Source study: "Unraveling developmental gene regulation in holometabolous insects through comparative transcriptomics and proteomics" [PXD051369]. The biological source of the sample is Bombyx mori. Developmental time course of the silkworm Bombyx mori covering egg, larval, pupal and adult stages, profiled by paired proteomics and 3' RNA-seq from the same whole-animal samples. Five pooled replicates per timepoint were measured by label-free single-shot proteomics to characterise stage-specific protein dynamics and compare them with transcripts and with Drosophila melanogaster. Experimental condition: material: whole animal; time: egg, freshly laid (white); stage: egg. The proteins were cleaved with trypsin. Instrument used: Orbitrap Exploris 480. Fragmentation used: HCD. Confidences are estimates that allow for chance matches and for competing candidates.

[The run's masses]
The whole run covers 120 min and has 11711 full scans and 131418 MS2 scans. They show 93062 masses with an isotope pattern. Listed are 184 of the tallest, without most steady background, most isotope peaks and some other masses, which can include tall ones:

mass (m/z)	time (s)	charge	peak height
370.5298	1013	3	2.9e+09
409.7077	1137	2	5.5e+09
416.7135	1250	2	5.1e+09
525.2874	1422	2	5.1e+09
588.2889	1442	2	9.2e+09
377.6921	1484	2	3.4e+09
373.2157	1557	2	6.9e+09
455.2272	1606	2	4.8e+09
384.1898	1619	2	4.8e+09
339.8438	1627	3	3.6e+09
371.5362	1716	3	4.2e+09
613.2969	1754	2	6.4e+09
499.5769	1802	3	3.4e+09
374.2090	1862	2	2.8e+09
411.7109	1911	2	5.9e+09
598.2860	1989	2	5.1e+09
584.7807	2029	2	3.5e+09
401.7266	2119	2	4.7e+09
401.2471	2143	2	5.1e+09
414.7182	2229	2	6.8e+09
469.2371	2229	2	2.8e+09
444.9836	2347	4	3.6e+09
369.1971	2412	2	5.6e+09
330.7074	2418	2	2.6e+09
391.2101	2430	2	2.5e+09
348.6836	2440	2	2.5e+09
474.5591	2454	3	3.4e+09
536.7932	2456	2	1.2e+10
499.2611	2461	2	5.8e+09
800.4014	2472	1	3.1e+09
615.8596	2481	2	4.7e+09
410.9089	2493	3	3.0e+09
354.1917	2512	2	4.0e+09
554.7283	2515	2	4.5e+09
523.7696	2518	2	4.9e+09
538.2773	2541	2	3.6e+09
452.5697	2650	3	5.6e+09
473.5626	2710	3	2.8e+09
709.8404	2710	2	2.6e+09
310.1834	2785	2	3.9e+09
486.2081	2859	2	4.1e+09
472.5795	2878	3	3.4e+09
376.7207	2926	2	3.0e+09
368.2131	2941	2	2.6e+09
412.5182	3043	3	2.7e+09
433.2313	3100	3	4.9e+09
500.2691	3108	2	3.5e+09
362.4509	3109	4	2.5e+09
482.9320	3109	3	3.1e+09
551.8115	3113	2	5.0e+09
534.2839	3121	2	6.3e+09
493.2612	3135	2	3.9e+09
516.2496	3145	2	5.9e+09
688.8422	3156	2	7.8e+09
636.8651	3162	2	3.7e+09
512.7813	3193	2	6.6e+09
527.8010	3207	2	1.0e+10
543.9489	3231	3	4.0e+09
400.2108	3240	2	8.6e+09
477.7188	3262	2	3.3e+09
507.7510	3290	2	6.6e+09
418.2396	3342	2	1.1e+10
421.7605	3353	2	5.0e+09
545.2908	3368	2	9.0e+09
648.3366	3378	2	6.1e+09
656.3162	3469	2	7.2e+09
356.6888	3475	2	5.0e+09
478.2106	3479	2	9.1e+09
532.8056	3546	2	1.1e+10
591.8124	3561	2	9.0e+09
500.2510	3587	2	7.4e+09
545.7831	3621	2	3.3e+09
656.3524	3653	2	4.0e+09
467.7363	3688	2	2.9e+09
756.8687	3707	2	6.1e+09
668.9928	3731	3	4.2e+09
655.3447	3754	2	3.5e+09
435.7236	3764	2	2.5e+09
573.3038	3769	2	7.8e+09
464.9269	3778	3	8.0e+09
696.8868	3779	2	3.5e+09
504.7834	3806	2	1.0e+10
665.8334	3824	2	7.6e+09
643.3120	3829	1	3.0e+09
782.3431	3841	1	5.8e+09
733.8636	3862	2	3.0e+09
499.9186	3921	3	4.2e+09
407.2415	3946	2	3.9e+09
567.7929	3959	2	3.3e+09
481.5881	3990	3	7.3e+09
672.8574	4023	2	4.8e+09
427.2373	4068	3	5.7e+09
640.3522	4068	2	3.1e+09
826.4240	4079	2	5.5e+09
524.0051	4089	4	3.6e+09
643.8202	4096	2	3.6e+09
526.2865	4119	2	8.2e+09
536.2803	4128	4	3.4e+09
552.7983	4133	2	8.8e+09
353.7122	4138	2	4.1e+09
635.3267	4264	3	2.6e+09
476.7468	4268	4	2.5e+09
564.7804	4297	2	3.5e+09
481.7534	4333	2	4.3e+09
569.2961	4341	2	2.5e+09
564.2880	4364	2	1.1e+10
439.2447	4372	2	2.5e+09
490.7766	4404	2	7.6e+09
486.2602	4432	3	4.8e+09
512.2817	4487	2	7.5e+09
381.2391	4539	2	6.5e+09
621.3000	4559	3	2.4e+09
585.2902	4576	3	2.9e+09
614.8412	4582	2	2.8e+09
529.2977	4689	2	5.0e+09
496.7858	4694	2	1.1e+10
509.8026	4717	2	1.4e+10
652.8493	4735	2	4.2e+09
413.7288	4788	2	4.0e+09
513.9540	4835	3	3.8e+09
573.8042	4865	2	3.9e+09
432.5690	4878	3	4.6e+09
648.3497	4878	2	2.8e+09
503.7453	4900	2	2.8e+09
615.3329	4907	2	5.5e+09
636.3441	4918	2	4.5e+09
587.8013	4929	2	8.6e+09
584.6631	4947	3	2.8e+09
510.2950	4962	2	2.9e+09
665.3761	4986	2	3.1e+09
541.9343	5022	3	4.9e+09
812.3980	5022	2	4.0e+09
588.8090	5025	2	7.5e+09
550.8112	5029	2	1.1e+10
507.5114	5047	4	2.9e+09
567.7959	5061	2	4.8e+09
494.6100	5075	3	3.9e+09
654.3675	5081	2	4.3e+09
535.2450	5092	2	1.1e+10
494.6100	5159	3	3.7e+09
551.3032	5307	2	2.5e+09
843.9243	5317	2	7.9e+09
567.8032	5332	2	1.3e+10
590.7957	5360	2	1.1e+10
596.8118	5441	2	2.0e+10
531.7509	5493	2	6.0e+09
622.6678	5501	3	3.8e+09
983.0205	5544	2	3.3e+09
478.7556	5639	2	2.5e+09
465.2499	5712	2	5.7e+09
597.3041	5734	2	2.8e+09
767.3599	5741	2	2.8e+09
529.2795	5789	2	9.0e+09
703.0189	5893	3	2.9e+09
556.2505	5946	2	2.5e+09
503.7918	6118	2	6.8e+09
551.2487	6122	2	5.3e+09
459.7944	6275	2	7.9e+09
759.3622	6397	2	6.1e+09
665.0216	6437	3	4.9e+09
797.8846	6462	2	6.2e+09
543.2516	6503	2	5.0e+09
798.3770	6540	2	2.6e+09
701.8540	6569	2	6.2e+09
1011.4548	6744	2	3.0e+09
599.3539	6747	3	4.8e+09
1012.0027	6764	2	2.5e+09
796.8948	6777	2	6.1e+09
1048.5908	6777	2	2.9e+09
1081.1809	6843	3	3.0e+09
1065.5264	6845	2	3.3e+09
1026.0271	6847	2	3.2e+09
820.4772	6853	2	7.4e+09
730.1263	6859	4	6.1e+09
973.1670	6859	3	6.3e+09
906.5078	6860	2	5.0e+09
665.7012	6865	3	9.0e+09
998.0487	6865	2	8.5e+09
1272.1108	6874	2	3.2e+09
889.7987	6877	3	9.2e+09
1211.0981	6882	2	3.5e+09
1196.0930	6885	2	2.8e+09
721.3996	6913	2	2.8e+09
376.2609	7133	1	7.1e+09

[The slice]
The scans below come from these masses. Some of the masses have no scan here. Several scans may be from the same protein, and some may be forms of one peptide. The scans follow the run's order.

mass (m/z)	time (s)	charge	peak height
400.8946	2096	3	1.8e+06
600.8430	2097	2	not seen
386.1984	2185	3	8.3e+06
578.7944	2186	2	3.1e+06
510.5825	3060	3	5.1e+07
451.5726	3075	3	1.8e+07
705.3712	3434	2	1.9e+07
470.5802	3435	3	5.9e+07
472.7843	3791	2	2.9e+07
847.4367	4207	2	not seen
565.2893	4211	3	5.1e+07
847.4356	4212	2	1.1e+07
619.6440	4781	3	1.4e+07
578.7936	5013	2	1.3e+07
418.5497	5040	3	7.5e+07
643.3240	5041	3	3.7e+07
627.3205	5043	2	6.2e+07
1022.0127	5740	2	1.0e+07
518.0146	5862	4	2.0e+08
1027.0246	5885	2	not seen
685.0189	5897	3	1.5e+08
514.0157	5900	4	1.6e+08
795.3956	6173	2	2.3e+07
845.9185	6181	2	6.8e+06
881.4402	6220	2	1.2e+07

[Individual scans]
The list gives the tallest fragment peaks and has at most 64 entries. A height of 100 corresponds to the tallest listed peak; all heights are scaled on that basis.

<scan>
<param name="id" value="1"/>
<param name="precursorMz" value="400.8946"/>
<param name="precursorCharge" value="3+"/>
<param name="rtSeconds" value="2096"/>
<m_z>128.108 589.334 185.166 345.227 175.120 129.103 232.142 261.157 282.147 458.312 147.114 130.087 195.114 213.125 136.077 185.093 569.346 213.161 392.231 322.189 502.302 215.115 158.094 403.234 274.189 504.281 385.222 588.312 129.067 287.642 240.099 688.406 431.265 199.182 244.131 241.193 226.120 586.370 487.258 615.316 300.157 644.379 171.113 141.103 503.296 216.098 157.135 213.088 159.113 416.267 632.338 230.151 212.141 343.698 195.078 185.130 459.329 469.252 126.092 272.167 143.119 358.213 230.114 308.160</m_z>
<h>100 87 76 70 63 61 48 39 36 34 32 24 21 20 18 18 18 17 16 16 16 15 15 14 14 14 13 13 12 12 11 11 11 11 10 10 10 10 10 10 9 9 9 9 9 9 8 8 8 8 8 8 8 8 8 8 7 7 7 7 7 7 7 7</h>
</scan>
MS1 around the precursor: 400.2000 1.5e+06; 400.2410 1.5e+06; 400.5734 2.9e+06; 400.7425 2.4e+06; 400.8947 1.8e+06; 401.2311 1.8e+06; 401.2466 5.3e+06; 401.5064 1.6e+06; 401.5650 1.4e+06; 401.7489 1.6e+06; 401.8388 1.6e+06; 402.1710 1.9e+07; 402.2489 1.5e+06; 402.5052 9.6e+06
Fragment assignments:
y1 +R	175.120
y2 +G	232.142
y3 +I	345.227
y4 +L	458.312
y5 +Q	586.370
b2 +KT	230.151
b3 +Q	358.213
b4 +E	487.258
b4^2	244.131
b5 +Q	615.316
b5^2	308.160
y1-NH3	158.094
y2-NH3	215.115
y5-NH3	569.346
b2-H2O	212.141
b2-NH3	213.125
Proposed peptide: KTQEQQLIGR - good, 90%
Protein: Vitellogenin (VG, Q27309)

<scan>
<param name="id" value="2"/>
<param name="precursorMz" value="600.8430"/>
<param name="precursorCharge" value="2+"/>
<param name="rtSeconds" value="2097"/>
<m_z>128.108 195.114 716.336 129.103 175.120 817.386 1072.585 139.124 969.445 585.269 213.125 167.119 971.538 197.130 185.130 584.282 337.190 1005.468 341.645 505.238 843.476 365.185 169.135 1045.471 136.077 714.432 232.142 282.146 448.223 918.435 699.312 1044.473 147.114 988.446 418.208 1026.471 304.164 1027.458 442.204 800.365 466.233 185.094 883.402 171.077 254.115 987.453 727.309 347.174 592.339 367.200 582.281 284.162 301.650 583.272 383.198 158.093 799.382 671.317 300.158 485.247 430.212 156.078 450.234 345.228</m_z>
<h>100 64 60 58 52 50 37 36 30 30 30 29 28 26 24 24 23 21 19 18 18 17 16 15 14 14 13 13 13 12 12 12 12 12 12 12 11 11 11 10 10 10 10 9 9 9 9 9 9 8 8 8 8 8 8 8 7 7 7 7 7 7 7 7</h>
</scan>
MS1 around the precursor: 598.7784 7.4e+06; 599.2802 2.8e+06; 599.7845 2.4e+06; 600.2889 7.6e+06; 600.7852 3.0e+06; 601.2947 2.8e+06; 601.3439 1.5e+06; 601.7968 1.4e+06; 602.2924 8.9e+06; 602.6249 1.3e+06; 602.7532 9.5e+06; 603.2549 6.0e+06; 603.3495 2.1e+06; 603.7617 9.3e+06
Same neutral mass as scan 1, in a different charge state and at about the same time. Recurring here: scan 1's y1, y2 and y3.
Fragment assignments:
y1 +R	175.120
y2 +G	232.142
y3 +I	345.228
y6 +QQL	714.432
y7 +E	843.476
y8 +Q	971.538
y9 +T	1072.585
y1-NH3	158.093
b2-NH3	213.125
Proposed peptide: KTQEQQLIGR - firm, 99%
Protein: Vitellogenin (VG, Q27309)

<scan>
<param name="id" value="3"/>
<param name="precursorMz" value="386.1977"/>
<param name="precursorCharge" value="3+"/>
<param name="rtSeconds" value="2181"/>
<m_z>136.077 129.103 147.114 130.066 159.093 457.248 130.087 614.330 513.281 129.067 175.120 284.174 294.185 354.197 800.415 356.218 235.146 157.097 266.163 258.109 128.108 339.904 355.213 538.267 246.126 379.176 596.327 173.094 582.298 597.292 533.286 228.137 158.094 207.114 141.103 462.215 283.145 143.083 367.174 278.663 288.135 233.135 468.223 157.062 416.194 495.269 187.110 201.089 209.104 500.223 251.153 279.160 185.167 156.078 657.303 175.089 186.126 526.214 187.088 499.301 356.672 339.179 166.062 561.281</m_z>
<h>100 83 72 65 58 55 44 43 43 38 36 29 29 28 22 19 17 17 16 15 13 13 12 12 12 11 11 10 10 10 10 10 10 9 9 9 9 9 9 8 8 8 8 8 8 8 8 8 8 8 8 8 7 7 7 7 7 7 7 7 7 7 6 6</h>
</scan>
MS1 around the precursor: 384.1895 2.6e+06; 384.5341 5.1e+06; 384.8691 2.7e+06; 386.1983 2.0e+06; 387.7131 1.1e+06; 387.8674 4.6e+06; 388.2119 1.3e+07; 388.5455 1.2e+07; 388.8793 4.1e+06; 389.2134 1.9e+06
Fragment assignments:
y1 +K	147.114
y2 +H	284.174
y3 +A	355.213
y5 +GT	513.281
y6 +T	614.330
y7 +W	800.415
b2 +VG	157.097
b3 +A	228.137
y1-NH3	130.087
y2-H2O	266.163
y5-H2O	495.269
y6-H2O	596.327
a2	129.103
GAE internal	258.109
GTAH internal	367.174
immonium W	159.093
Proposed peptide: VGAEWTGTAHK - firm, 99%
Protein: Vitellogenin (VG, Q27309)

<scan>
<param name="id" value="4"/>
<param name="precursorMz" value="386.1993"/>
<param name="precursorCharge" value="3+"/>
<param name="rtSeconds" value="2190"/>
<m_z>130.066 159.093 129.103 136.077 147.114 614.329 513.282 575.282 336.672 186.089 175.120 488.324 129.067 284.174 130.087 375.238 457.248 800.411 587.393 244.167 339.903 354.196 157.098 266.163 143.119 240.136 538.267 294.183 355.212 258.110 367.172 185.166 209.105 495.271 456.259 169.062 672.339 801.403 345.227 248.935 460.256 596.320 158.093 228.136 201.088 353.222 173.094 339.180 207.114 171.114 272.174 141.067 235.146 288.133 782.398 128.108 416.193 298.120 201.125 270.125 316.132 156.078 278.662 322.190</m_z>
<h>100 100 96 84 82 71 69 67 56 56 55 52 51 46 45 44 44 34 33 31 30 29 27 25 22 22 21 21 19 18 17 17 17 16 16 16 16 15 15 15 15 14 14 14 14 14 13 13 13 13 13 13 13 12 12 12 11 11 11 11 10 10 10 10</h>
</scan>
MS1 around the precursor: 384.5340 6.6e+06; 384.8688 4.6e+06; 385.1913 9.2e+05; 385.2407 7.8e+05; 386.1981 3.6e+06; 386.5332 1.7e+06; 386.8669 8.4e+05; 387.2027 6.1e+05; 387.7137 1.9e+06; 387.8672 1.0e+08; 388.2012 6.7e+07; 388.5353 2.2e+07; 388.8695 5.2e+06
The same precursor as scan 3 and at about the same time. Shared peaks include scan 3's b2, b3, y1, y2, y3, y5, y6 and y7.
Fragment assignments:
y1 +K	147.114
y2 +H	284.174
y3 +A	355.212
y4 +T	456.259
y5 +G	513.282
y6 +T	614.329
y7 +W	800.411
b2 +VG	157.098
b3 +A	228.136
y1-NH3	130.087
y2-H2O	266.163
y5-H2O	495.271
y6-H2O	596.320
y7-H2O	782.398
a2	129.103
GAE internal	258.110
immonium W	159.093
Proposed peptide: VGAEWTGTAHK - firm, 99%
Protein: Vitellogenin (VG, Q27309)

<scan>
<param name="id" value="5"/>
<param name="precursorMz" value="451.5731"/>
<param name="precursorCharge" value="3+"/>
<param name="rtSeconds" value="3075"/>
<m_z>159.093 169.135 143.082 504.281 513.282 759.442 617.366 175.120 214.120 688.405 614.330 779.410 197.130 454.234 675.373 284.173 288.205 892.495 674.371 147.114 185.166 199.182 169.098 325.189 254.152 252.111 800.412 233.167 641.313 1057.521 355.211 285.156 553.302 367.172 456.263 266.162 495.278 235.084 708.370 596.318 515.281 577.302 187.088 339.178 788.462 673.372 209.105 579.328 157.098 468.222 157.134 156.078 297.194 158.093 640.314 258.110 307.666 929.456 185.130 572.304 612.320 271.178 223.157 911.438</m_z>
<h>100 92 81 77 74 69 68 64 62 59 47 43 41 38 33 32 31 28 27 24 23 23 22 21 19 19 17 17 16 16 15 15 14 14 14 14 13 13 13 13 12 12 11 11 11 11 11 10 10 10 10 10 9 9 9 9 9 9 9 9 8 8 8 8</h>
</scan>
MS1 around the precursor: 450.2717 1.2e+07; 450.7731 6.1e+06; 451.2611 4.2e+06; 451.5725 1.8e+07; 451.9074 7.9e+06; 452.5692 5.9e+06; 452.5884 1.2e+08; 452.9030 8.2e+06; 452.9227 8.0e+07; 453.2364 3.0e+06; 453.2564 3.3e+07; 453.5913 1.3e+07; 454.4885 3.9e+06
Compared with scan 4, the neutral mass is about 196.12 Da heavier. The peaks in common include that scan's y1, y2, y3, y4, y5, y6 and y7.
Fragment assignments:
y1 +K	147.114
y2 +H	284.173
y3 +A	355.211
y4 +T	456.263
y5 +G	513.282
y6 +T	614.330
y6^2	307.666
y7 +W	800.412
y8 +E	929.456
y10 +GA	1057.521
b2 +VP	197.130
b6	553.302
y2-H2O	266.162
y6-H2O	596.318
y8-H2O	911.438
a2	169.135
PVG internal	254.152
GAE internal	258.110
PVGA internal	325.189
GTAH internal	367.172
PVGAE internal	454.234
PVGAEW internal	640.314
immonium W	159.093
Proposed peptide: VPVGAEWTGTAHK - firm, 99%
Protein: Vitellogenin (VG, Q27309)

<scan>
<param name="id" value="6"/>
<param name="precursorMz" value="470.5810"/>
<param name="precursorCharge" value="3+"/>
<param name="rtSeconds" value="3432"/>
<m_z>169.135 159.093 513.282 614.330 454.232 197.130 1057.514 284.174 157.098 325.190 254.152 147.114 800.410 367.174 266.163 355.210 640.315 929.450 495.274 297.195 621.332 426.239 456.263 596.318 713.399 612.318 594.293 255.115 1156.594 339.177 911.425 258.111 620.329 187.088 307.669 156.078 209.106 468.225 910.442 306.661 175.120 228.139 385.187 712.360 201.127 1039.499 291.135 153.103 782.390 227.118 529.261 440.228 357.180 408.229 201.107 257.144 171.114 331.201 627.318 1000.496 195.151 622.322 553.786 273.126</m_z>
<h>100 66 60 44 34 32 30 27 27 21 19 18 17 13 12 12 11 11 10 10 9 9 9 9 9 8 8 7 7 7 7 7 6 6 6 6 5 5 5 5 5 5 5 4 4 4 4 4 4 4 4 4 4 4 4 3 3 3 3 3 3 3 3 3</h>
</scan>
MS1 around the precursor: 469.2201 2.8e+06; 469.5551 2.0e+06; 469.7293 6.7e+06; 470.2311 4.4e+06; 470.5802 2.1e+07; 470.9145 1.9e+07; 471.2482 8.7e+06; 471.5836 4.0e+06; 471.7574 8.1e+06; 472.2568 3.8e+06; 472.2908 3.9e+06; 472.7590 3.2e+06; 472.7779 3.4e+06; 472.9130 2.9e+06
Against scan 5, this peptide measures about 57.02 Da heavier. The peaks in common include scan 5's y3, y4, y5, y6, y6^2, y7, y8 and y10. Moved by the same mass: that scan's b2 to 254.152 (b3 here).
Fragment assignments:
y1 +K	147.114
y2 +H	284.174
y3 +A	355.210
y4 +T	456.263
y5 +G	513.282
y5^2	257.144
y6 +T	614.330
y6^2	307.669
y7 +W	800.410
y8 +E	929.450
y9 +A	1000.496
y10 +G	1057.514
y10^2	529.261
y12^2 +PV	627.318
b2 +GV	157.098
b3 +P	254.152
y2-H2O	266.163
y5-H2O	495.274
y6-H2O	596.318
y10-H2O	1039.499
VP-CO internal	169.135
VP internal	197.130
AH internal	209.106
GAE internal	258.111
PVGA internal	325.190
VGAE internal	357.180
GTAH internal	367.174
PVGAE internal	454.232
PVGAEW internal	640.315
immonium W	159.093
Proposed peptide: GVPVGAEWTGTAHK - firm, 99%
Protein: Vitellogenin (VG, Q27309)

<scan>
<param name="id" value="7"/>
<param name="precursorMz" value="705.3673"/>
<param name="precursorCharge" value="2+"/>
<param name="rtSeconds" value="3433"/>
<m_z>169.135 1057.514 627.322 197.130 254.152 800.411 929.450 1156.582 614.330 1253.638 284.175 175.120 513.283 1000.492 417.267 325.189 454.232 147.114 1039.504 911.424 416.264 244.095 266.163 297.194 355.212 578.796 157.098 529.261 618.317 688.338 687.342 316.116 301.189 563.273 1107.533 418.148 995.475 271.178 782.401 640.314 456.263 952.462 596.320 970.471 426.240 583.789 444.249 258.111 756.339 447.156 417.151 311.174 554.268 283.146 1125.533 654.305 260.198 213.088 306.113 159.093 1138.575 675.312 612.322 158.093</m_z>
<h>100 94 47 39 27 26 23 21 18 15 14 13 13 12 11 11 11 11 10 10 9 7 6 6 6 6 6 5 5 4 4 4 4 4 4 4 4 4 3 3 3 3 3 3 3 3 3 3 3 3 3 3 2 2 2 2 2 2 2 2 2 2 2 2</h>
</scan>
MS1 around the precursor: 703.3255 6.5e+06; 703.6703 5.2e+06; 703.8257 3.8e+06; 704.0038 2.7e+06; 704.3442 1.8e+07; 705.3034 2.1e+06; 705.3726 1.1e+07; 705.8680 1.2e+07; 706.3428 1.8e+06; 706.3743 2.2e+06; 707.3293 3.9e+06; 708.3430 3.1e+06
The same neutral mass as scan 6, in a different charge state and at about the same time. Recurring here: scan 6's y5, y6, y7, y8, y9, y10, y10^2 and y12^2.
Fragment assignments:
y1 +K	147.114
y2 +H	284.175
y3 +A	355.212
y4 +T	456.263
y5 +G	513.283
y6 +T	614.330
y7 +W	800.411
y8 +E	929.450
y9 +A	1000.492
y10 +G	1057.514
y10^2	529.261
y11 +V	1156.582
y11^2	578.796
y12 +P	1253.638
y12^2	627.322
b2 +GV	157.098
b3 +P	254.152
y2-H2O	266.163
y6-H2O	596.320
y7-H2O	782.401
y10-H2O	1039.504
y11-H2O	1138.575
y12-H2O^2	618.317
VP-CO internal	169.135
VP internal	197.130
GAE internal	258.111
PVGA internal	325.189
PVGAE internal	454.232
PVGAEW internal	640.314
immonium W	159.093
Proposed peptide: GVPVGAEWTGTAHK - firm, 99%
Protein: Vitellogenin (VG, Q27309)

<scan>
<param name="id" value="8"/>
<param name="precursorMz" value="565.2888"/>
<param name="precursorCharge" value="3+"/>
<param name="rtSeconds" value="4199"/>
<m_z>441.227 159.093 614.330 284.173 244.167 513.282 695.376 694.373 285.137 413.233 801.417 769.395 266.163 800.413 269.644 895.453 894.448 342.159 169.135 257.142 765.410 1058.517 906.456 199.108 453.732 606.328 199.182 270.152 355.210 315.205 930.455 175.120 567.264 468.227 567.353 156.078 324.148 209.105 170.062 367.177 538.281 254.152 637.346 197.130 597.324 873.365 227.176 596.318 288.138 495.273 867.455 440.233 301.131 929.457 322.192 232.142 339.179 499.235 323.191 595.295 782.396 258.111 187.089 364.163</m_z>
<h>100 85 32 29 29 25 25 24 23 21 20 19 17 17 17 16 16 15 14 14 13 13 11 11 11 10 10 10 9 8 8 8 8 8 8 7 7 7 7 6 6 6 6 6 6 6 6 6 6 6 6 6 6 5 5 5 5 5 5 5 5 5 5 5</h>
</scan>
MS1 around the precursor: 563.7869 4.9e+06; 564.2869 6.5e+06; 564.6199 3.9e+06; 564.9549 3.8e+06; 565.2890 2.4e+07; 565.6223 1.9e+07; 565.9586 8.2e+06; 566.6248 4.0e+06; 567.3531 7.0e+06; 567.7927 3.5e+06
Against scan 6, this peptide measures about 284.12 Da heavier. Shared peaks include scan 6's y2, y3, y5, y5^2, y6, y7 and y8. Moved by the same mass: that scan's b2 to 441.227 (b4 here), b3 to 538.281 (b5 here).
Fragment assignments:
y2 +HK	284.173
y3 +A	355.210
y5 +GT	513.282
y5^2	257.142
y6 +T	614.330
y7 +W	800.413
y8 +E	929.457
b2 +HF	285.137
b3 +G	342.159
b4 +V	441.227
b5 +P	538.281
b5^2	269.644
b6 +V	637.346
b7 +G	694.373
b8 +A	765.410
b9 +E	894.448
y2-H2O	266.163
y5-H2O	495.273
y6-H2O	596.318
y7-H2O	782.396
b3-H2O	324.148
a4	413.233
VP-CO internal	169.135
VP internal	197.130
AH internal	209.105
GVP internal	254.152
GAE internal	258.111
WT internal	288.138
GTAH internal	367.177
immonium W	159.093
b9 iso1	895.453
Proposed peptide: HFGVPVGAEWTGTAHK - firm, 99%
Protein: Vitellogenin (VG, Q27309)

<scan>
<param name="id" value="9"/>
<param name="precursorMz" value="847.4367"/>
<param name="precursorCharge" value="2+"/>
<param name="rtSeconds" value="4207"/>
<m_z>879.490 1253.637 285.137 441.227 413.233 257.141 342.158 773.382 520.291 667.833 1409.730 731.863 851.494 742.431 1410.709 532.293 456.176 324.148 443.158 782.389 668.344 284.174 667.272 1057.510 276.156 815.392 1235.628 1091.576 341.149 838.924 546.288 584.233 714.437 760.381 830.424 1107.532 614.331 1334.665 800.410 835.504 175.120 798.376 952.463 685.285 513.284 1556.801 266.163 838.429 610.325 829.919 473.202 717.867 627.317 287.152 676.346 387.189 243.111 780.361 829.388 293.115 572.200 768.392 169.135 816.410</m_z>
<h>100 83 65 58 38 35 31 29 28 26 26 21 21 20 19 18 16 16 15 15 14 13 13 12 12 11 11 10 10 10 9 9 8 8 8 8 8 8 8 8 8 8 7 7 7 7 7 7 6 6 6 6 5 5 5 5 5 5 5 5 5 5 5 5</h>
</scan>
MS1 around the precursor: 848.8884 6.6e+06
Same neutral mass as scan 8, in a different charge state and at about the same time. Recurring here: scan 8's b2, b3, b4, y2, y5, y6 and y7.
Fragment assignments:
y2 +HK	284.174
y5 +GTA	513.284
y6 +T	614.331
y7 +W	800.410
y10 +GAE	1057.510
y12 +PV	1253.637
y12^2	627.317
y14 +GV	1409.730
y15 +F	1556.801
b2 +HF	285.137
b3 +G	342.158
b4 +V	441.227
y2-H2O	266.163
y12-H2O	1235.628
y13-NH3^2	668.344
b3-H2O	324.148
a2	257.141
a4	413.233
p-H2O^2	838.429
p-NH3^2	838.924
Proposed peptide: HFGVPVGAEWTGTAHK - good, 90%
Protein: Vitellogenin (VG, Q27309)

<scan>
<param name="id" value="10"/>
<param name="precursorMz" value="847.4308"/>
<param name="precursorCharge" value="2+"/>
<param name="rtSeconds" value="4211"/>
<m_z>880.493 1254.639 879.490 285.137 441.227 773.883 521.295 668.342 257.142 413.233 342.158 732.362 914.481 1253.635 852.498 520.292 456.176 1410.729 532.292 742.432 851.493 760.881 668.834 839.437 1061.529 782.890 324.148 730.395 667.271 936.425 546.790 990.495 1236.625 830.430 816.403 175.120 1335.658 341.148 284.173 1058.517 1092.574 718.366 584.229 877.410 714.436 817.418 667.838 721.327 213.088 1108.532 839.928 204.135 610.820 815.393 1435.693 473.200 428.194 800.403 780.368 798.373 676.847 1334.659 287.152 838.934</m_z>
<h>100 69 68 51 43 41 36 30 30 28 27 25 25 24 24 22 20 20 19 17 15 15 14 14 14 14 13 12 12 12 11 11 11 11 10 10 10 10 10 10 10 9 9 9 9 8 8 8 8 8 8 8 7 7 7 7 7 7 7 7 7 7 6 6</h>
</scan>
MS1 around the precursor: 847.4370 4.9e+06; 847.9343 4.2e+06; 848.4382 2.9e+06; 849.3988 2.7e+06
The same neutral mass as scan 8, at another charge and at about the same time. Shared peaks include that scan's b2, b3, b4, y2 and y7.
Fragment assignments:
y2 +HK	284.173
y7	800.403
y12	1253.635
b2 +HF	285.137
b3 +G	342.158
b4 +V	441.227
y13-NH3^2	668.342
b3-H2O	324.148
a2	257.142
a4	413.233
Proposed peptide: HFGVPVGAEWTGTAHK - fair, 65%
Protein: Vitellogenin (VG, Q27309), if the peptide is right

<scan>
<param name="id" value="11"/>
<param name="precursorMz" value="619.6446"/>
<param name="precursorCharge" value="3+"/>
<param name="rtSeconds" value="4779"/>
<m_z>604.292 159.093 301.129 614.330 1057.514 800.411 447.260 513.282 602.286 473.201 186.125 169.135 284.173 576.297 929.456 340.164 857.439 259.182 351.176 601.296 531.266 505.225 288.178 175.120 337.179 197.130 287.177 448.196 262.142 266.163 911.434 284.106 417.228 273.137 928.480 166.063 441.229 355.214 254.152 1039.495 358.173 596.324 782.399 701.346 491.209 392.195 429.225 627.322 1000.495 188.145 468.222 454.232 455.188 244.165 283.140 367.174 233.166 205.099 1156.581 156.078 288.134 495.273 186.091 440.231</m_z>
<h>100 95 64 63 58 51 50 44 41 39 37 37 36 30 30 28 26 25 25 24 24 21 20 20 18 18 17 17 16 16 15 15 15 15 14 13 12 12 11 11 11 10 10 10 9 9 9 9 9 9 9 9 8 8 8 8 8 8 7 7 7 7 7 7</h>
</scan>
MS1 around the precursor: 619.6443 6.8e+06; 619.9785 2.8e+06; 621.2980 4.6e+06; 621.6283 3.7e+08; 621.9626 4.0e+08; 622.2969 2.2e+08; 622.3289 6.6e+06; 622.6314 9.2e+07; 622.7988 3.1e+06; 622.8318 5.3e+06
Against scan 9, the neutral mass is about 163.05 Da heavier. The peaks in common include that scan's y2, y5, y6 and y12^2. Shifted by that mass: that scan's b2 to 448.196 (b3 here), b4 to 604.292 (b5 here).
Fragment assignments:
y2 +HK	284.173
y3 +A	355.214
y5 +GT	513.282
y6 +T	614.330
y8 +EW	929.456
y9 +A	1000.495
y11 +VG	1156.581
y12^2 +P	627.322
b2 +YH	301.129
b3 +F	448.196
b4 +G	505.225
b5 +V	604.292
b6 +P	701.346
b6^2	351.176
b7 +V	800.411
b8 +G	857.439
b8^2	429.225
b9 +A	928.480
b10 +E	1057.514
y2-H2O	266.163
y5-H2O	495.273
y6-H2O	596.324
y7-NH3^2	392.195
y8-H2O	911.434
b7-H2O	782.399
b10-H2O	1039.495
a2	273.137
a5	576.297
VP-CO internal	169.135
VP internal	197.130
FG internal	205.099
GVP internal	254.152
GTAH internal	367.174
HFGV internal	441.229
PVGAE internal	454.232
immonium W	159.093
Proposed peptide: YHFGVPVGAEWTGTAHK - firm, 99%
Protein: Vitellogenin (VG, Q27309)

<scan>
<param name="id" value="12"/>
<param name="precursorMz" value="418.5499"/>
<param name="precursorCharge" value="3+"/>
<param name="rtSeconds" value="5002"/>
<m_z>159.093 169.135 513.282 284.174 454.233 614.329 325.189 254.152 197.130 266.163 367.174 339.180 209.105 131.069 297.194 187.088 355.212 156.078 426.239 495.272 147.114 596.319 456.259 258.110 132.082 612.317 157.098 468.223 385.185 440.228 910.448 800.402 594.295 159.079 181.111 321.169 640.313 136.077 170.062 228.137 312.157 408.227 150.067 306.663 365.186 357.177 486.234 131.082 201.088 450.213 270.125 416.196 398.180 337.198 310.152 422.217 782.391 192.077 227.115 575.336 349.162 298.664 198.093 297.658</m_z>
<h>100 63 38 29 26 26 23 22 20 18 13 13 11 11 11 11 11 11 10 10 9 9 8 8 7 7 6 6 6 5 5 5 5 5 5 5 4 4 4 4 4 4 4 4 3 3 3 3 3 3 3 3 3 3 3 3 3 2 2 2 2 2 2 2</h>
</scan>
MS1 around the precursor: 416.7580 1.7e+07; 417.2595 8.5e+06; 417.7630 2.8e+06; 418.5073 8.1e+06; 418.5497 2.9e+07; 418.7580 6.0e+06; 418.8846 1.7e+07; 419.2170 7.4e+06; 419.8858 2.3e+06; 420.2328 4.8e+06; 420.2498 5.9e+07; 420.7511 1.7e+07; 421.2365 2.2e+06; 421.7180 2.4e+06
Relative to scan 4, the neutral mass is about 97.05 Da heavier. The peaks in common include that scan's y1, y2, y3, y4, y5 and y6. Shifted by that mass: that scan's b2 to 254.152 (b3 here), b3 to 325.189 (b4 here).
Fragment assignments:
y1 +K	147.114
y2 +H	284.174
y3 +A	355.212
y4 +T	456.259
y5 +G	513.282
y6 +T	614.329
b2 +PV	197.130
b3 +G	254.152
b4 +A	325.189
b5 +E	454.233
b6 +W	640.313
y2-H2O	266.163
y3-H2O	337.198
y5-H2O	495.272
y6-H2O	596.319
y6-H2O^2	298.664
a2	169.135
a4	297.194
a5	426.239
a6	612.317
TG-CO internal	131.082
VG internal	157.098
TG internal	159.079
AH-CO internal	181.111
AE internal	201.088
AH internal	209.105
VGA internal	228.137
GAE internal	258.110
TAH internal	310.152
VGAE internal	357.177
GTAH internal	367.174
immonium W	159.093
Proposed peptide: PVGAEWTGTAHK - firm, 99%
Protein: Vitellogenin (VG, Q27309)

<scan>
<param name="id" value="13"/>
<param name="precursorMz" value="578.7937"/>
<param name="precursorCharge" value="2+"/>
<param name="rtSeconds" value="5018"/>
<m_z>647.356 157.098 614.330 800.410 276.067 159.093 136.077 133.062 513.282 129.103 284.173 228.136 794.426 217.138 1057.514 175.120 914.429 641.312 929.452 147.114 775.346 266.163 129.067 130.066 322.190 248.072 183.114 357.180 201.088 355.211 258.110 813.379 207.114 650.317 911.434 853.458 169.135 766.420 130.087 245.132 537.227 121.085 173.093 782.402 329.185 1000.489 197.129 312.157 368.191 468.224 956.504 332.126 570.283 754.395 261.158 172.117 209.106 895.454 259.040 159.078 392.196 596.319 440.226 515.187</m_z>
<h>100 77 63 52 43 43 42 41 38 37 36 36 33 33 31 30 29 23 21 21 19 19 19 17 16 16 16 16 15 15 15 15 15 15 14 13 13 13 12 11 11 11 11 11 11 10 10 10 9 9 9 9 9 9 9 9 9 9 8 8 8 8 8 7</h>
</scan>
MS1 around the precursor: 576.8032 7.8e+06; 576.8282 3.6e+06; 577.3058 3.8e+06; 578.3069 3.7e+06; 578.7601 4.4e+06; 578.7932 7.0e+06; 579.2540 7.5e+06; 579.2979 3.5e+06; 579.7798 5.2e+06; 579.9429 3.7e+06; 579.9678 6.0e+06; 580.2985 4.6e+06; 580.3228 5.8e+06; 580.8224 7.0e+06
Same neutral mass as scan 3, at another charge, but 47 min later. Shared peaks include that scan's b2, b3, y1, y2, y3, y5, y6 and y7.
Fragment assignments:
y1 +K	147.114
y2 +H	284.173
y3 +A	355.211
y5 +GT	513.282
y6 +T	614.330
y7 +W	800.410
y8 +E	929.452
y9 +A	1000.489
y10 +G	1057.514
b2 +VG	157.098
b3 +A	228.136
b4 +E	357.180
y1-NH3	130.087
y2-H2O	266.163
y6-H2O	596.319
y7-H2O	782.402
y7-NH3^2	392.196
a2	129.103
a4	329.185
p-NH3^2	570.283
GA internal	129.067
TG internal	159.078
TA internal	173.093
AE internal	201.088
AH internal	209.106
GAE internal	258.110
immonium W	159.093
Proposed peptide: VGAEWTGTAHK - firm, 99%
Protein: Vitellogenin (VG, Q27309)

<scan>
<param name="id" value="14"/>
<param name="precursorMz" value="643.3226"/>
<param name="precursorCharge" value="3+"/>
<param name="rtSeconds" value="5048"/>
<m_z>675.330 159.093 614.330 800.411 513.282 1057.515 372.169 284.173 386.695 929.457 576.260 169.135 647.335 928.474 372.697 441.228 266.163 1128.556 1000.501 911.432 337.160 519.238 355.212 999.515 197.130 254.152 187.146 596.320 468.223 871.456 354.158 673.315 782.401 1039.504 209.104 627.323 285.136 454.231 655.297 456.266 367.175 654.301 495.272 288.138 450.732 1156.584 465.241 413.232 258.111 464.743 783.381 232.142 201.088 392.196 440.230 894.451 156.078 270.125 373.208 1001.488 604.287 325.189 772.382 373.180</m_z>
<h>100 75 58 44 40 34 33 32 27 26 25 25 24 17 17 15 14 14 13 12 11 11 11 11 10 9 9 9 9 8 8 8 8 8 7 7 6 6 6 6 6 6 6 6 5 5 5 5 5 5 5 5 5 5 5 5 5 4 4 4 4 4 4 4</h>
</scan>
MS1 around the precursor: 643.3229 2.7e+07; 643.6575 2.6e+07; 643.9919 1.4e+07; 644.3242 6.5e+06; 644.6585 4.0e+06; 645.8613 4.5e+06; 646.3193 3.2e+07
Relative to scan 11, this peptide measures about 71.03 Da heavier. The peaks in common include scan 11's y2, y3, y5, y6, y8, y9, y11 and y12^2. Shifted by that mass: that scan's b2 to 372.169 (b3 here), b3 to 519.238 (b4 here), b4 to 576.260 (b5 here), b5 to 675.330 (b6 here), b6 to 772.382 (b7 here).
Fragment assignments:
y2 +HK	284.173
y3 +A	355.212
y5 +GT	513.282
y6 +T	614.330
y7 +W	800.411
y8 +E	929.457
y9 +A	1000.501
y10 +G	1057.515
y11 +V	1156.584
y12^2 +P	627.323
b3 +AYH	372.169
b4 +F	519.238
b5 +G	576.260
b6 +V	675.330
b7 +P	772.382
b7^2	386.695
b8 +V	871.456
b9 +G	928.474
b9^2	464.743
b10 +A	999.515
b11 +E	1128.556
y2-H2O	266.163
y5-H2O	495.272
y6-H2O	596.320
y7-H2O	782.401
y7-NH3	783.381
y7-NH3^2	392.196
y10-H2O	1039.504
b3-H2O	354.158
a6	647.335
VP-CO internal	169.135
VP internal	197.130
AE internal	201.088
AH internal	209.104
GVP internal	254.152
GAE internal	258.111
WT-H2O internal	270.125
HF internal	285.136
WT internal	288.138
PVGA internal	325.189
GTAH internal	367.175
HFGV internal	441.228
PVGAE internal	454.231
immonium W	159.093
b9^2 iso1	465.241
Proposed peptide: AYHFGVPVGAEWTGTAHK - firm, 99%
Protein: Vitellogenin (VG, Q27309)

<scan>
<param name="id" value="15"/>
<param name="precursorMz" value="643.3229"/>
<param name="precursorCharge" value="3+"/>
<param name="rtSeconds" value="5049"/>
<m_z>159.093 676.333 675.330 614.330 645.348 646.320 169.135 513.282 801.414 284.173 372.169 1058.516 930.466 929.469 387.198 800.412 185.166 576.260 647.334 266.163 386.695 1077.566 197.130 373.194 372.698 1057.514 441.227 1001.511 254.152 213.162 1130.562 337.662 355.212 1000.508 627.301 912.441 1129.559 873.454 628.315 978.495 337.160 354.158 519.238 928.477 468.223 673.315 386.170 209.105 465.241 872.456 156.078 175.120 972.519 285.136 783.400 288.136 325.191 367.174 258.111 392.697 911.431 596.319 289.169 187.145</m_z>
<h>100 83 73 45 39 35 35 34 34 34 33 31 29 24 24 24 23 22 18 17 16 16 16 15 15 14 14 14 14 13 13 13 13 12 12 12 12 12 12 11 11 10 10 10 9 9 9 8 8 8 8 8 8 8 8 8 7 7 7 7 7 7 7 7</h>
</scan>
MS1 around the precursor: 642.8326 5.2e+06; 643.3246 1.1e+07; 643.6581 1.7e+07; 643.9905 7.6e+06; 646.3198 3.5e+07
Same precursor as scan 14 and at about the same time. Shared peaks include scan 14's b7^2, b9, y2, y3, y5, y6, y7 and y10.
Fragment assignments:
y2 +HK	284.173
y3 +A	355.212
y5 +GT	513.282
y6 +T	614.330
y7 +W	800.412
y10 +GAE	1057.514
b3 +AYH	372.169
b4 +F	519.238
b5 +G	576.260
b6 +V	675.330
b7^2 +P	386.695
b9 +VG	928.477
y2-H2O	266.163
y6-H2O	596.319
b3-H2O	354.158
a6	647.334
GVP internal	254.152
GAE internal	258.111
PVGA internal	325.191
GTAH internal	367.174
HFGV internal	441.227
immonium W	159.093
Proposed peptide: AYHFGVPVGAEWTGTAHK - firm, 99%
Protein: Vitellogenin (VG, Q27309)

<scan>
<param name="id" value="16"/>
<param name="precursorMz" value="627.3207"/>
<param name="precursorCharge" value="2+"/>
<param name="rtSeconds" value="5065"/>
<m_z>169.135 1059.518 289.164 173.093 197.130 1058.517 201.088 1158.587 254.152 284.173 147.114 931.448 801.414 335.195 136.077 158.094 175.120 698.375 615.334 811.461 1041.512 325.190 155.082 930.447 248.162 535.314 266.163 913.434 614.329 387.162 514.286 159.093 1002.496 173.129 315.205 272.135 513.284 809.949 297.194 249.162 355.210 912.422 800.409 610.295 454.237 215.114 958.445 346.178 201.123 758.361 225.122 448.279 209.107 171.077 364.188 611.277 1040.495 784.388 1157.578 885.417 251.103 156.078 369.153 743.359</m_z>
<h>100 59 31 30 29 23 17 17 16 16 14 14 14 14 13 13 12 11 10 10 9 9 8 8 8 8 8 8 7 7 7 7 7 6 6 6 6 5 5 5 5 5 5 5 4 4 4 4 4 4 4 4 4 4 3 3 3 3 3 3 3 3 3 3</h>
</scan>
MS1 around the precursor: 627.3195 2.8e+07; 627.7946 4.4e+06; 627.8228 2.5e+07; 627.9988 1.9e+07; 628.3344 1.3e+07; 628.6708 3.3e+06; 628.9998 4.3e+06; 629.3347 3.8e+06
Same neutral mass as scan 12, in a different charge state. The peaks in common include scan 12's b3, b4, b5, y1, y2, y3, y5 and y6.
Fragment assignments:
y1 +K	147.114
y2 +H	284.173
y3 +A	355.210
y5 +GT	513.284
y6 +T	614.329
y7 +W	800.409
b2 +PV	197.130
b3 +G	254.152
b4 +A	325.190
b5 +E	454.237
y2-H2O	266.163
y8-NH3	912.422
y10-NH3	1040.495
a2	169.135
a4	297.194
immonium W	159.093
Proposed peptide: PVGAEWTGTAHK - firm, 99%
Protein: Vitellogenin (VG, Q27309)

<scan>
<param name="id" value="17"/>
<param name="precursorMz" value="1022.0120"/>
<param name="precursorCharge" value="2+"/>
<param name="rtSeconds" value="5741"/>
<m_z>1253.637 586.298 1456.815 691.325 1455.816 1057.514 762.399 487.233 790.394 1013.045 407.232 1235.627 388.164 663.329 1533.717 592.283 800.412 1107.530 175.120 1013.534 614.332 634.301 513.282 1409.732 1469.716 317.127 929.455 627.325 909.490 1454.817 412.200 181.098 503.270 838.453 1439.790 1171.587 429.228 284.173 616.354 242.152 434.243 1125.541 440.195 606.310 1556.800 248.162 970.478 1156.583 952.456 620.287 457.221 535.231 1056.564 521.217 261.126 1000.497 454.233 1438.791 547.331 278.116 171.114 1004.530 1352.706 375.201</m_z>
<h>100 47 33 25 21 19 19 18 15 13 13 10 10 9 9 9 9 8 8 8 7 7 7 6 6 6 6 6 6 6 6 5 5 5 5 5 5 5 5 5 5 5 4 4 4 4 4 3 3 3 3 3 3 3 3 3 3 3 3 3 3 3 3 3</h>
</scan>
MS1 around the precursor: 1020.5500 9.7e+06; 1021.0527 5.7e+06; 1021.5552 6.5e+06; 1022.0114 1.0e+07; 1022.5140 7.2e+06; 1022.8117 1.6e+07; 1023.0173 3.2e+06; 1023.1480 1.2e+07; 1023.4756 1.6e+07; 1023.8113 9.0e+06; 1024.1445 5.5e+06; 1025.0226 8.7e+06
Compared with scan 15, the neutral mass is about 115.06 Da heavier. Shared peaks include scan 15's y2, y5, y6, y7 and y10. Moved by the same mass: that scan's b3 to 487.233 (b4 here), b4 to 634.301 (b5 here), b5 to 691.325 (b6 here), b6 to 790.394 (b7 here).
Fragment assignments:
y2 +HK	284.173
y5 +GTA	513.282
y6 +T	614.332
y7 +W	800.412
y8 +E	929.455
y9 +A	1000.497
y10 +G	1057.514
y11 +V	1156.583
y12 +P	1253.637
y12^2	627.325
y13 +V	1352.706
y14 +G	1409.732
y15 +F	1556.800
b2 +VA	171.114
b4 +YH(+15.99)	487.233
b5 +F	634.301
b6 +G	691.325
b7 +V	790.394
y12-H2O	1235.627
a5	606.310
a6	663.329
a7	762.399
YH(+15.99) internal	317.127
AYH(+15.99) internal	388.164
PVGAE internal	454.233
H(+15.99)FGV internal	457.221
YH(+15.99)FG internal	521.217
AYH(+15.99)F internal	535.231
Proposed peptide: VAYH(+15.99)FGVPVGAEWTGTAHK - fair, 70%
Protein: Vitellogenin (VG, Q27309), if the peptide is right

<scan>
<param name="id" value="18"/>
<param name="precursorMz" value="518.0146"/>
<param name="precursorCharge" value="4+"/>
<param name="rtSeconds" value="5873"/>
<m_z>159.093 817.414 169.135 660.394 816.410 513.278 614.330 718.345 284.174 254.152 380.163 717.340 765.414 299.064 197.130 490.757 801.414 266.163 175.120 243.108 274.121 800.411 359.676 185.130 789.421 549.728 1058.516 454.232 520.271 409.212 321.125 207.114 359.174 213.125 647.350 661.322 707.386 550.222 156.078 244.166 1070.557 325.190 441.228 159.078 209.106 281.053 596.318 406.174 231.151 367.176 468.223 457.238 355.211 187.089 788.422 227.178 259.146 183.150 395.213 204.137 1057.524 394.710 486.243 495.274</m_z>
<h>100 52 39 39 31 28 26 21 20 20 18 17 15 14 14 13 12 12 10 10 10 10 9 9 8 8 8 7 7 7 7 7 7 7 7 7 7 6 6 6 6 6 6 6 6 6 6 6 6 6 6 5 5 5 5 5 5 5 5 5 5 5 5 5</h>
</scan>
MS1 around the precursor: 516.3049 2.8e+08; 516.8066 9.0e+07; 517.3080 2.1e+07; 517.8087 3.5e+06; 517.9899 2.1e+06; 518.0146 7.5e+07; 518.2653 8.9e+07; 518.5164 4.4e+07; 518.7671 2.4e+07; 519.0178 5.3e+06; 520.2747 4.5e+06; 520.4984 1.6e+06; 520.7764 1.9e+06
Compared with scan 15, this peptide measures about 141.08 Da heavier. Recurring here: scan 15's y2, y3, y5, y6 and y7. Shifted by that mass, divided by the ion's charge: that scan's b5 to 717.340 (b6 here), b6 to 816.410 (b7 here), b7^2 to 457.238 (b8^2 here).
Fragment assignments:
y2 +HK	284.174
y3 +A	355.211
y5 +GT	513.278
y6 +T	614.330
y7 +W	800.411
b2 +(+42.01)-VA	213.125
b6	717.340
b6^2	359.174
b7 +V	816.410
b8^2 +P	457.238
y2-H2O	266.163
y5-H2O	495.274
y6-H2O	596.318
a2	185.130
GVP internal	254.152
PVGA internal	325.190
GTAH internal	367.176
HFGV internal	441.228
PVGAE internal	454.232
immonium W	159.093
Proposed peptide: (+42.01)-VAYHFGVPVGAEWTGTAHK - fair, 80%
Protein: Vitellogenin (VG, Q27309), if the peptide is right

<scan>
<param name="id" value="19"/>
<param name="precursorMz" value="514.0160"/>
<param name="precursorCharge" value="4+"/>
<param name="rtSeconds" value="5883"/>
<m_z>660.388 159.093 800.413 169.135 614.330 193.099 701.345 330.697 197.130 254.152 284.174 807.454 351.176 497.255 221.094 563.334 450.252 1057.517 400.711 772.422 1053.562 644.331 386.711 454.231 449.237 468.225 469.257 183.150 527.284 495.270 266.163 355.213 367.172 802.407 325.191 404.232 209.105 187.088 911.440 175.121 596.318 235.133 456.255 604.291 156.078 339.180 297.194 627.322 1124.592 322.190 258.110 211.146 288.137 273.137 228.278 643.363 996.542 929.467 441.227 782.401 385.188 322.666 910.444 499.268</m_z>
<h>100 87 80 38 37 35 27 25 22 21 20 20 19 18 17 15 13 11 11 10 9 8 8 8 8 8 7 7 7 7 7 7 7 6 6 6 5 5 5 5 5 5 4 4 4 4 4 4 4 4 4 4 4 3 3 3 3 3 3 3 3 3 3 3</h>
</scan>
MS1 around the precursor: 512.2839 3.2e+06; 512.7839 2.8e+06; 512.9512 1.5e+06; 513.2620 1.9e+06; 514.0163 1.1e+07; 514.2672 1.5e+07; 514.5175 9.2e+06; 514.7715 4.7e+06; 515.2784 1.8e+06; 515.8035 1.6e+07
Compared with scan 15, this peptide measures about 125.09 Da heavier. Recurring here: scan 15's y2, y3, y6 and y10. Shifted by that mass, divided by the ion's charge: scan 15's b3 to 497.255 (b4 here), b5 to 701.345 (b6 here), b6 to 800.413 (b7 here), b7^2 to 449.237 (b8^2 here), b9 to 1053.562 (b10 here).
Fragment assignments:
y2 +HK	284.174
y3 +A	355.213
y4 +T	456.255
y6 +TG	614.330
y10	1057.517
b2 +(+26.02)-VA	197.130
b4 +YH	497.255
b5^2 +F	322.666
b6 +G	701.345
b6^2	351.176
b7 +V	800.413
b7^2	400.711
b8^2 +P	449.237
b9 +V	996.542
b10 +G	1053.562
b10^2	527.284
b11 +A	1124.592
b12^2 +E	627.322
y2-H2O	266.163
y5-H2O	495.270
y6-H2O	596.318
y8-H2O	911.440
b7-H2O	782.401
a2	169.135
a4	469.257
a7	772.422
AH internal	209.105
GVP internal	254.152
GAE internal	258.110
WT internal	288.137
PVGA internal	325.191
GTAH internal	367.172
HFGV internal	441.227
PVGAE internal	454.231
immonium W	159.093
Proposed peptide: (+26.02)-VAYHFGVPVGAEWTGTAHK - good, 85%
Protein: Vitellogenin (VG, Q27309)

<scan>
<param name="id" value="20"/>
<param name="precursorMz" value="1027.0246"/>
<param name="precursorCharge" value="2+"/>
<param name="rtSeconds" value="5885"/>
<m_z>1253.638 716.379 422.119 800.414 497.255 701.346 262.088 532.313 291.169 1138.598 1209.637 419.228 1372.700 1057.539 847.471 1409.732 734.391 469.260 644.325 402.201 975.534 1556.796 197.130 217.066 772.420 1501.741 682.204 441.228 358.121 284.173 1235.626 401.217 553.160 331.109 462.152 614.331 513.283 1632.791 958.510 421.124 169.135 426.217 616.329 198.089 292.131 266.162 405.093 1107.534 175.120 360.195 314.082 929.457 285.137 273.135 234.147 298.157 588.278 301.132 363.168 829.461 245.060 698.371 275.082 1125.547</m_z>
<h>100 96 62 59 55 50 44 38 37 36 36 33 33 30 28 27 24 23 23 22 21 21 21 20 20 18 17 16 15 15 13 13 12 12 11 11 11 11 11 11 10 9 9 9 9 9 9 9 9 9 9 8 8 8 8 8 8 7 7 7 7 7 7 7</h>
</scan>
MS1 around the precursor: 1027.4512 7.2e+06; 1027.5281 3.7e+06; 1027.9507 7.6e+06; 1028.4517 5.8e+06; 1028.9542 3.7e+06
The same neutral mass as scan 19, at another charge and at about the same time. Recurring here: that scan's b2, b4, b6, b7, y2 and y6.
Fragment assignments:
y2 +HK	284.173
y5 +GTA	513.283
y6 +T	614.331
y8 +EW	929.457
y14	1409.732
y15 +F	1556.796
b2 +(+26.02)-VA	197.130
b3 +Y	360.195
b4 +H	497.255
b5 +F	644.325
b6 +G	701.346
b7 +V	800.414
b12	1253.638
y2-H2O	266.162
b12-H2O	1235.626
a2	169.135
a4	469.260
a5	616.329
a7	772.420
HFGV internal	441.228
Proposed peptide: (+26.02)-VAYHFGVPVGAEWTGTAHK - good, 85%
Protein: Vitellogenin (VG, Q27309)

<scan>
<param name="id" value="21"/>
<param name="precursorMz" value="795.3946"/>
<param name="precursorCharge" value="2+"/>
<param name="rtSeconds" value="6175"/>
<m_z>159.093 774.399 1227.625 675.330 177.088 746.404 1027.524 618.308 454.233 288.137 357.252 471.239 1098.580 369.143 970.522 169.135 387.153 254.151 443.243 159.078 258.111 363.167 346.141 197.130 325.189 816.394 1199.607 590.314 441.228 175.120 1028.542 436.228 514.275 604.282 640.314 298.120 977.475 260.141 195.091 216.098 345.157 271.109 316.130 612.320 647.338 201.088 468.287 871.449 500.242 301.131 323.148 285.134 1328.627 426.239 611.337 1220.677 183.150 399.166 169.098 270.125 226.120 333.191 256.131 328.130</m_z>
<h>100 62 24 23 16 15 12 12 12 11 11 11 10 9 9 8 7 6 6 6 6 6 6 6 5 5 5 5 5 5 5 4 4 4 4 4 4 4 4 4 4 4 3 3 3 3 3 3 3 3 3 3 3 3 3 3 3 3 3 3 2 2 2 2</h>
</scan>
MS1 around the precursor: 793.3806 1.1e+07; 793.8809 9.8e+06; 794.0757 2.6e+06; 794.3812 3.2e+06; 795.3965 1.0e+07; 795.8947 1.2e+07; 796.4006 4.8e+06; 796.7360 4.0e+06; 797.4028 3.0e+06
Fragment assignments:
y2 +TG	177.088
y3 +W	363.167
y8	816.394
b4	471.239
b5 +F	618.308
b6 +G	675.330
b7 +V	774.399
b8 +P	871.449
b8^2	436.228
b9 +V	970.522
b10^2 +G	514.275
b11 +A	1098.580
b12 +E	1227.625
y2-H2O	159.078
y3-H2O	345.157
a4	443.243
a5	590.314
a6	647.338
a7	746.404
VP-CO internal	169.135
VP internal	197.130
AE internal	201.088
GVP internal	254.151
GAE internal	258.111
WT-CO internal	260.141
WT-H2O internal	270.125
HF internal	285.134
WT internal	288.137
EW-H2O internal	298.120
YH internal	301.131
EW internal	316.130
PVGA internal	325.189
HFGV internal	441.228
PVGAE internal	454.233
PVGAEW internal	640.314
immonium W	159.093
Proposed peptide: VAYHFGVPVGAEWTG - firm, 99%
Protein: Vitellogenin (VG, Q27309)

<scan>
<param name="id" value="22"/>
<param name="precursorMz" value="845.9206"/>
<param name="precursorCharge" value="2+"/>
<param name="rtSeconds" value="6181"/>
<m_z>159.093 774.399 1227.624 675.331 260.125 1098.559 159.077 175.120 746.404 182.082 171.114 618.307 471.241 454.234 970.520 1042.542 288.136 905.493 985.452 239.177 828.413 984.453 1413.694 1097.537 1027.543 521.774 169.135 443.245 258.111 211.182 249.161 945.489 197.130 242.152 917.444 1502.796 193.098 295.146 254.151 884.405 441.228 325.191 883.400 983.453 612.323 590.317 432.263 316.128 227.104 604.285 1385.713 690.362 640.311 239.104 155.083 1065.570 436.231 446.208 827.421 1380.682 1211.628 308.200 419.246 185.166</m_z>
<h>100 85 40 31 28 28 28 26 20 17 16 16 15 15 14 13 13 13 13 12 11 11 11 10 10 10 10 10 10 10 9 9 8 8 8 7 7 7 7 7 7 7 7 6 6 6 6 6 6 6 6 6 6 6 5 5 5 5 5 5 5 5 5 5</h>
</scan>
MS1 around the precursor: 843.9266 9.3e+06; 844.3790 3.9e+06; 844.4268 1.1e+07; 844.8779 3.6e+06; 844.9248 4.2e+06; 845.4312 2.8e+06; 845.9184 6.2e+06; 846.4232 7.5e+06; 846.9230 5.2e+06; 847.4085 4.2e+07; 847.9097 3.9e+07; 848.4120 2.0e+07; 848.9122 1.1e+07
Against scan 21, the neutral mass is about 101.05 Da heavier. Recurring here: that scan's b4, b5, b6, b7, b8^2, b9 and b12. Shifted by that mass: scan 21's y8 to 917.444 (y9 here).
Fragment assignments:
y9	917.444
b2 +VA	171.114
b4 +YH	471.241
b5 +F	618.307
b6 +G	675.331
b7 +V	774.399
b8^2 +P	436.231
b9 +V	970.520
b10 +G	1027.543
b12 +AE	1227.624
b13 +W	1413.694
y2-H2O	159.077
y3-H2O	260.125
y4-H2O	446.208
a4	443.245
a5	590.317
a7	746.404
a13	1385.713
VP-CO internal	169.135
VP internal	197.130
GVP internal	254.151
GAE internal	258.111
WT internal	288.136
PVGA internal	325.191
HFGV internal	441.228
PVGAE internal	454.234
PVGAEW internal	640.311
immonium W	159.093
Proposed peptide: VAYHFGVPVGAEWTGT - firm, 99%
Protein: Vitellogenin (VG, Q27309)

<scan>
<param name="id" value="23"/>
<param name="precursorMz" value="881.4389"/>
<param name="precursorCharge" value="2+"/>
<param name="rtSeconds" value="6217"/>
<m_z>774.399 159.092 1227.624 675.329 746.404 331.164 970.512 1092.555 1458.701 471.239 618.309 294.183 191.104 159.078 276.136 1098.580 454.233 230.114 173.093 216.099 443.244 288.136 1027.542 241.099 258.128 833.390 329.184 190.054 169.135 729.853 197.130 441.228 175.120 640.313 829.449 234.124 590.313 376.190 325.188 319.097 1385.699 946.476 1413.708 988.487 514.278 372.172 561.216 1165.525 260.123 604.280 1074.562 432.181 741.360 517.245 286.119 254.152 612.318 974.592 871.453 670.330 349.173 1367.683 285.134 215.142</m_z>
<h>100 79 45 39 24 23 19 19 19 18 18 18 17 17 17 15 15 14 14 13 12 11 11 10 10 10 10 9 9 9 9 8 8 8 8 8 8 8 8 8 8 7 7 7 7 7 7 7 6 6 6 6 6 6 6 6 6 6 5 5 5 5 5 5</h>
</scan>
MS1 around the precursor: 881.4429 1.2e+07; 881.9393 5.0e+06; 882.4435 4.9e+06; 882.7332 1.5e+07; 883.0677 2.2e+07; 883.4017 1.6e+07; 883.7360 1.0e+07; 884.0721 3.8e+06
Compared with scan 22, the neutral mass is about 71.04 Da heavier. Recurring here: that scan's b4, b5, b6, b7, b9, b10, b12 and b13. Shifted by that mass: that scan's y9 to 988.487 (y10 here).
Fragment assignments:
y2 +TA	191.104
y4 +TG	349.173
y10	988.487
b4	471.239
b5 +F	618.309
b6 +G	675.329
b7 +V	774.399
b8 +P	871.453
b9 +V	970.512
b10 +G	1027.542
b10^2	514.278
b11 +A	1098.580
b12 +E	1227.624
b13 +W	1413.708
y2-H2O	173.093
y3-H2O	230.114
y4-H2O	331.164
y5-H2O	517.245
a4	443.244
a5	590.313
a7	746.404
TG internal	159.078
VP-CO internal	169.135
VP internal	197.130
GVP internal	254.152
HF internal	285.134
WT internal	288.136
PVGA internal	325.188
AYH internal	372.172
HFGV internal	441.228
PVGAE internal	454.233
PVGAEW internal	640.313
immonium W	159.092
Proposed peptide: VAYHFGVPVGAEWTGTA - firm, 99%
Protein: Vitellogenin (VG, Q27309)

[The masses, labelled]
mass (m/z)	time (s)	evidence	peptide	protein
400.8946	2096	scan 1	KTQEQQLIGR	VG
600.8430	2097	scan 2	KTQEQQLIGR	VG
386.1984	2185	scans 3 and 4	VGAEWTGTAHK	VG
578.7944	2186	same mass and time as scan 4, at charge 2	VGAEWTGTAHK	VG
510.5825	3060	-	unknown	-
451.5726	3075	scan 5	VPVGAEWTGTAHK	VG
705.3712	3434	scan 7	GVPVGAEWTGTAHK	VG
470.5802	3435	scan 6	GVPVGAEWTGTAHK	VG
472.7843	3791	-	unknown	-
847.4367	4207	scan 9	HFGVPVGAEWTGTAHK	VG
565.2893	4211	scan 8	HFGVPVGAEWTGTAHK	VG
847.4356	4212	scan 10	HFGVPVGAEWTGTAHK (uncertain)	VG, if the peptide is right
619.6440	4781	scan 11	YHFGVPVGAEWTGTAHK	VG
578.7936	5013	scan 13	VGAEWTGTAHK	VG
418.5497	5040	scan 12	PVGAEWTGTAHK	VG
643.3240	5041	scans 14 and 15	AYHFGVPVGAEWTGTAHK	VG
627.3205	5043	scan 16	PVGAEWTGTAHK	VG
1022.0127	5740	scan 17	VAYH(+15.99)FGVPVGAEWTGTAHK (uncertain)	VG, if the peptide is right
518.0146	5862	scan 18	(+42.01)-VAYHFGVPVGAEWTGTAHK (uncertain)	VG, if the peptide is right
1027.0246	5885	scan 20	(+26.02)-VAYHFGVPVGAEWTGTAHK	VG
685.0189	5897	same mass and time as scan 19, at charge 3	(+26.02)-VAYHFGVPVGAEWTGTAHK	VG
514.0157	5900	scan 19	(+26.02)-VAYHFGVPVGAEWTGTAHK	VG
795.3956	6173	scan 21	VAYHFGVPVGAEWTG	VG
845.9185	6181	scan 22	VAYHFGVPVGAEWTGT	VG
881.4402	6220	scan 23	VAYHFGVPVGAEWTGTA	VG

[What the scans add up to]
- Scans 1, 2, 3, 4, 5, 6, 7, 8, 9, 11, 12, 13, 14, 15, 16, 19, 20, 21, 22 and 23: 12 peptides of Vitellogenin (VG, Q27309). These scans cover residues 226-253 of its 1782 residues. Scans 10, 17 and 18 may belong here too.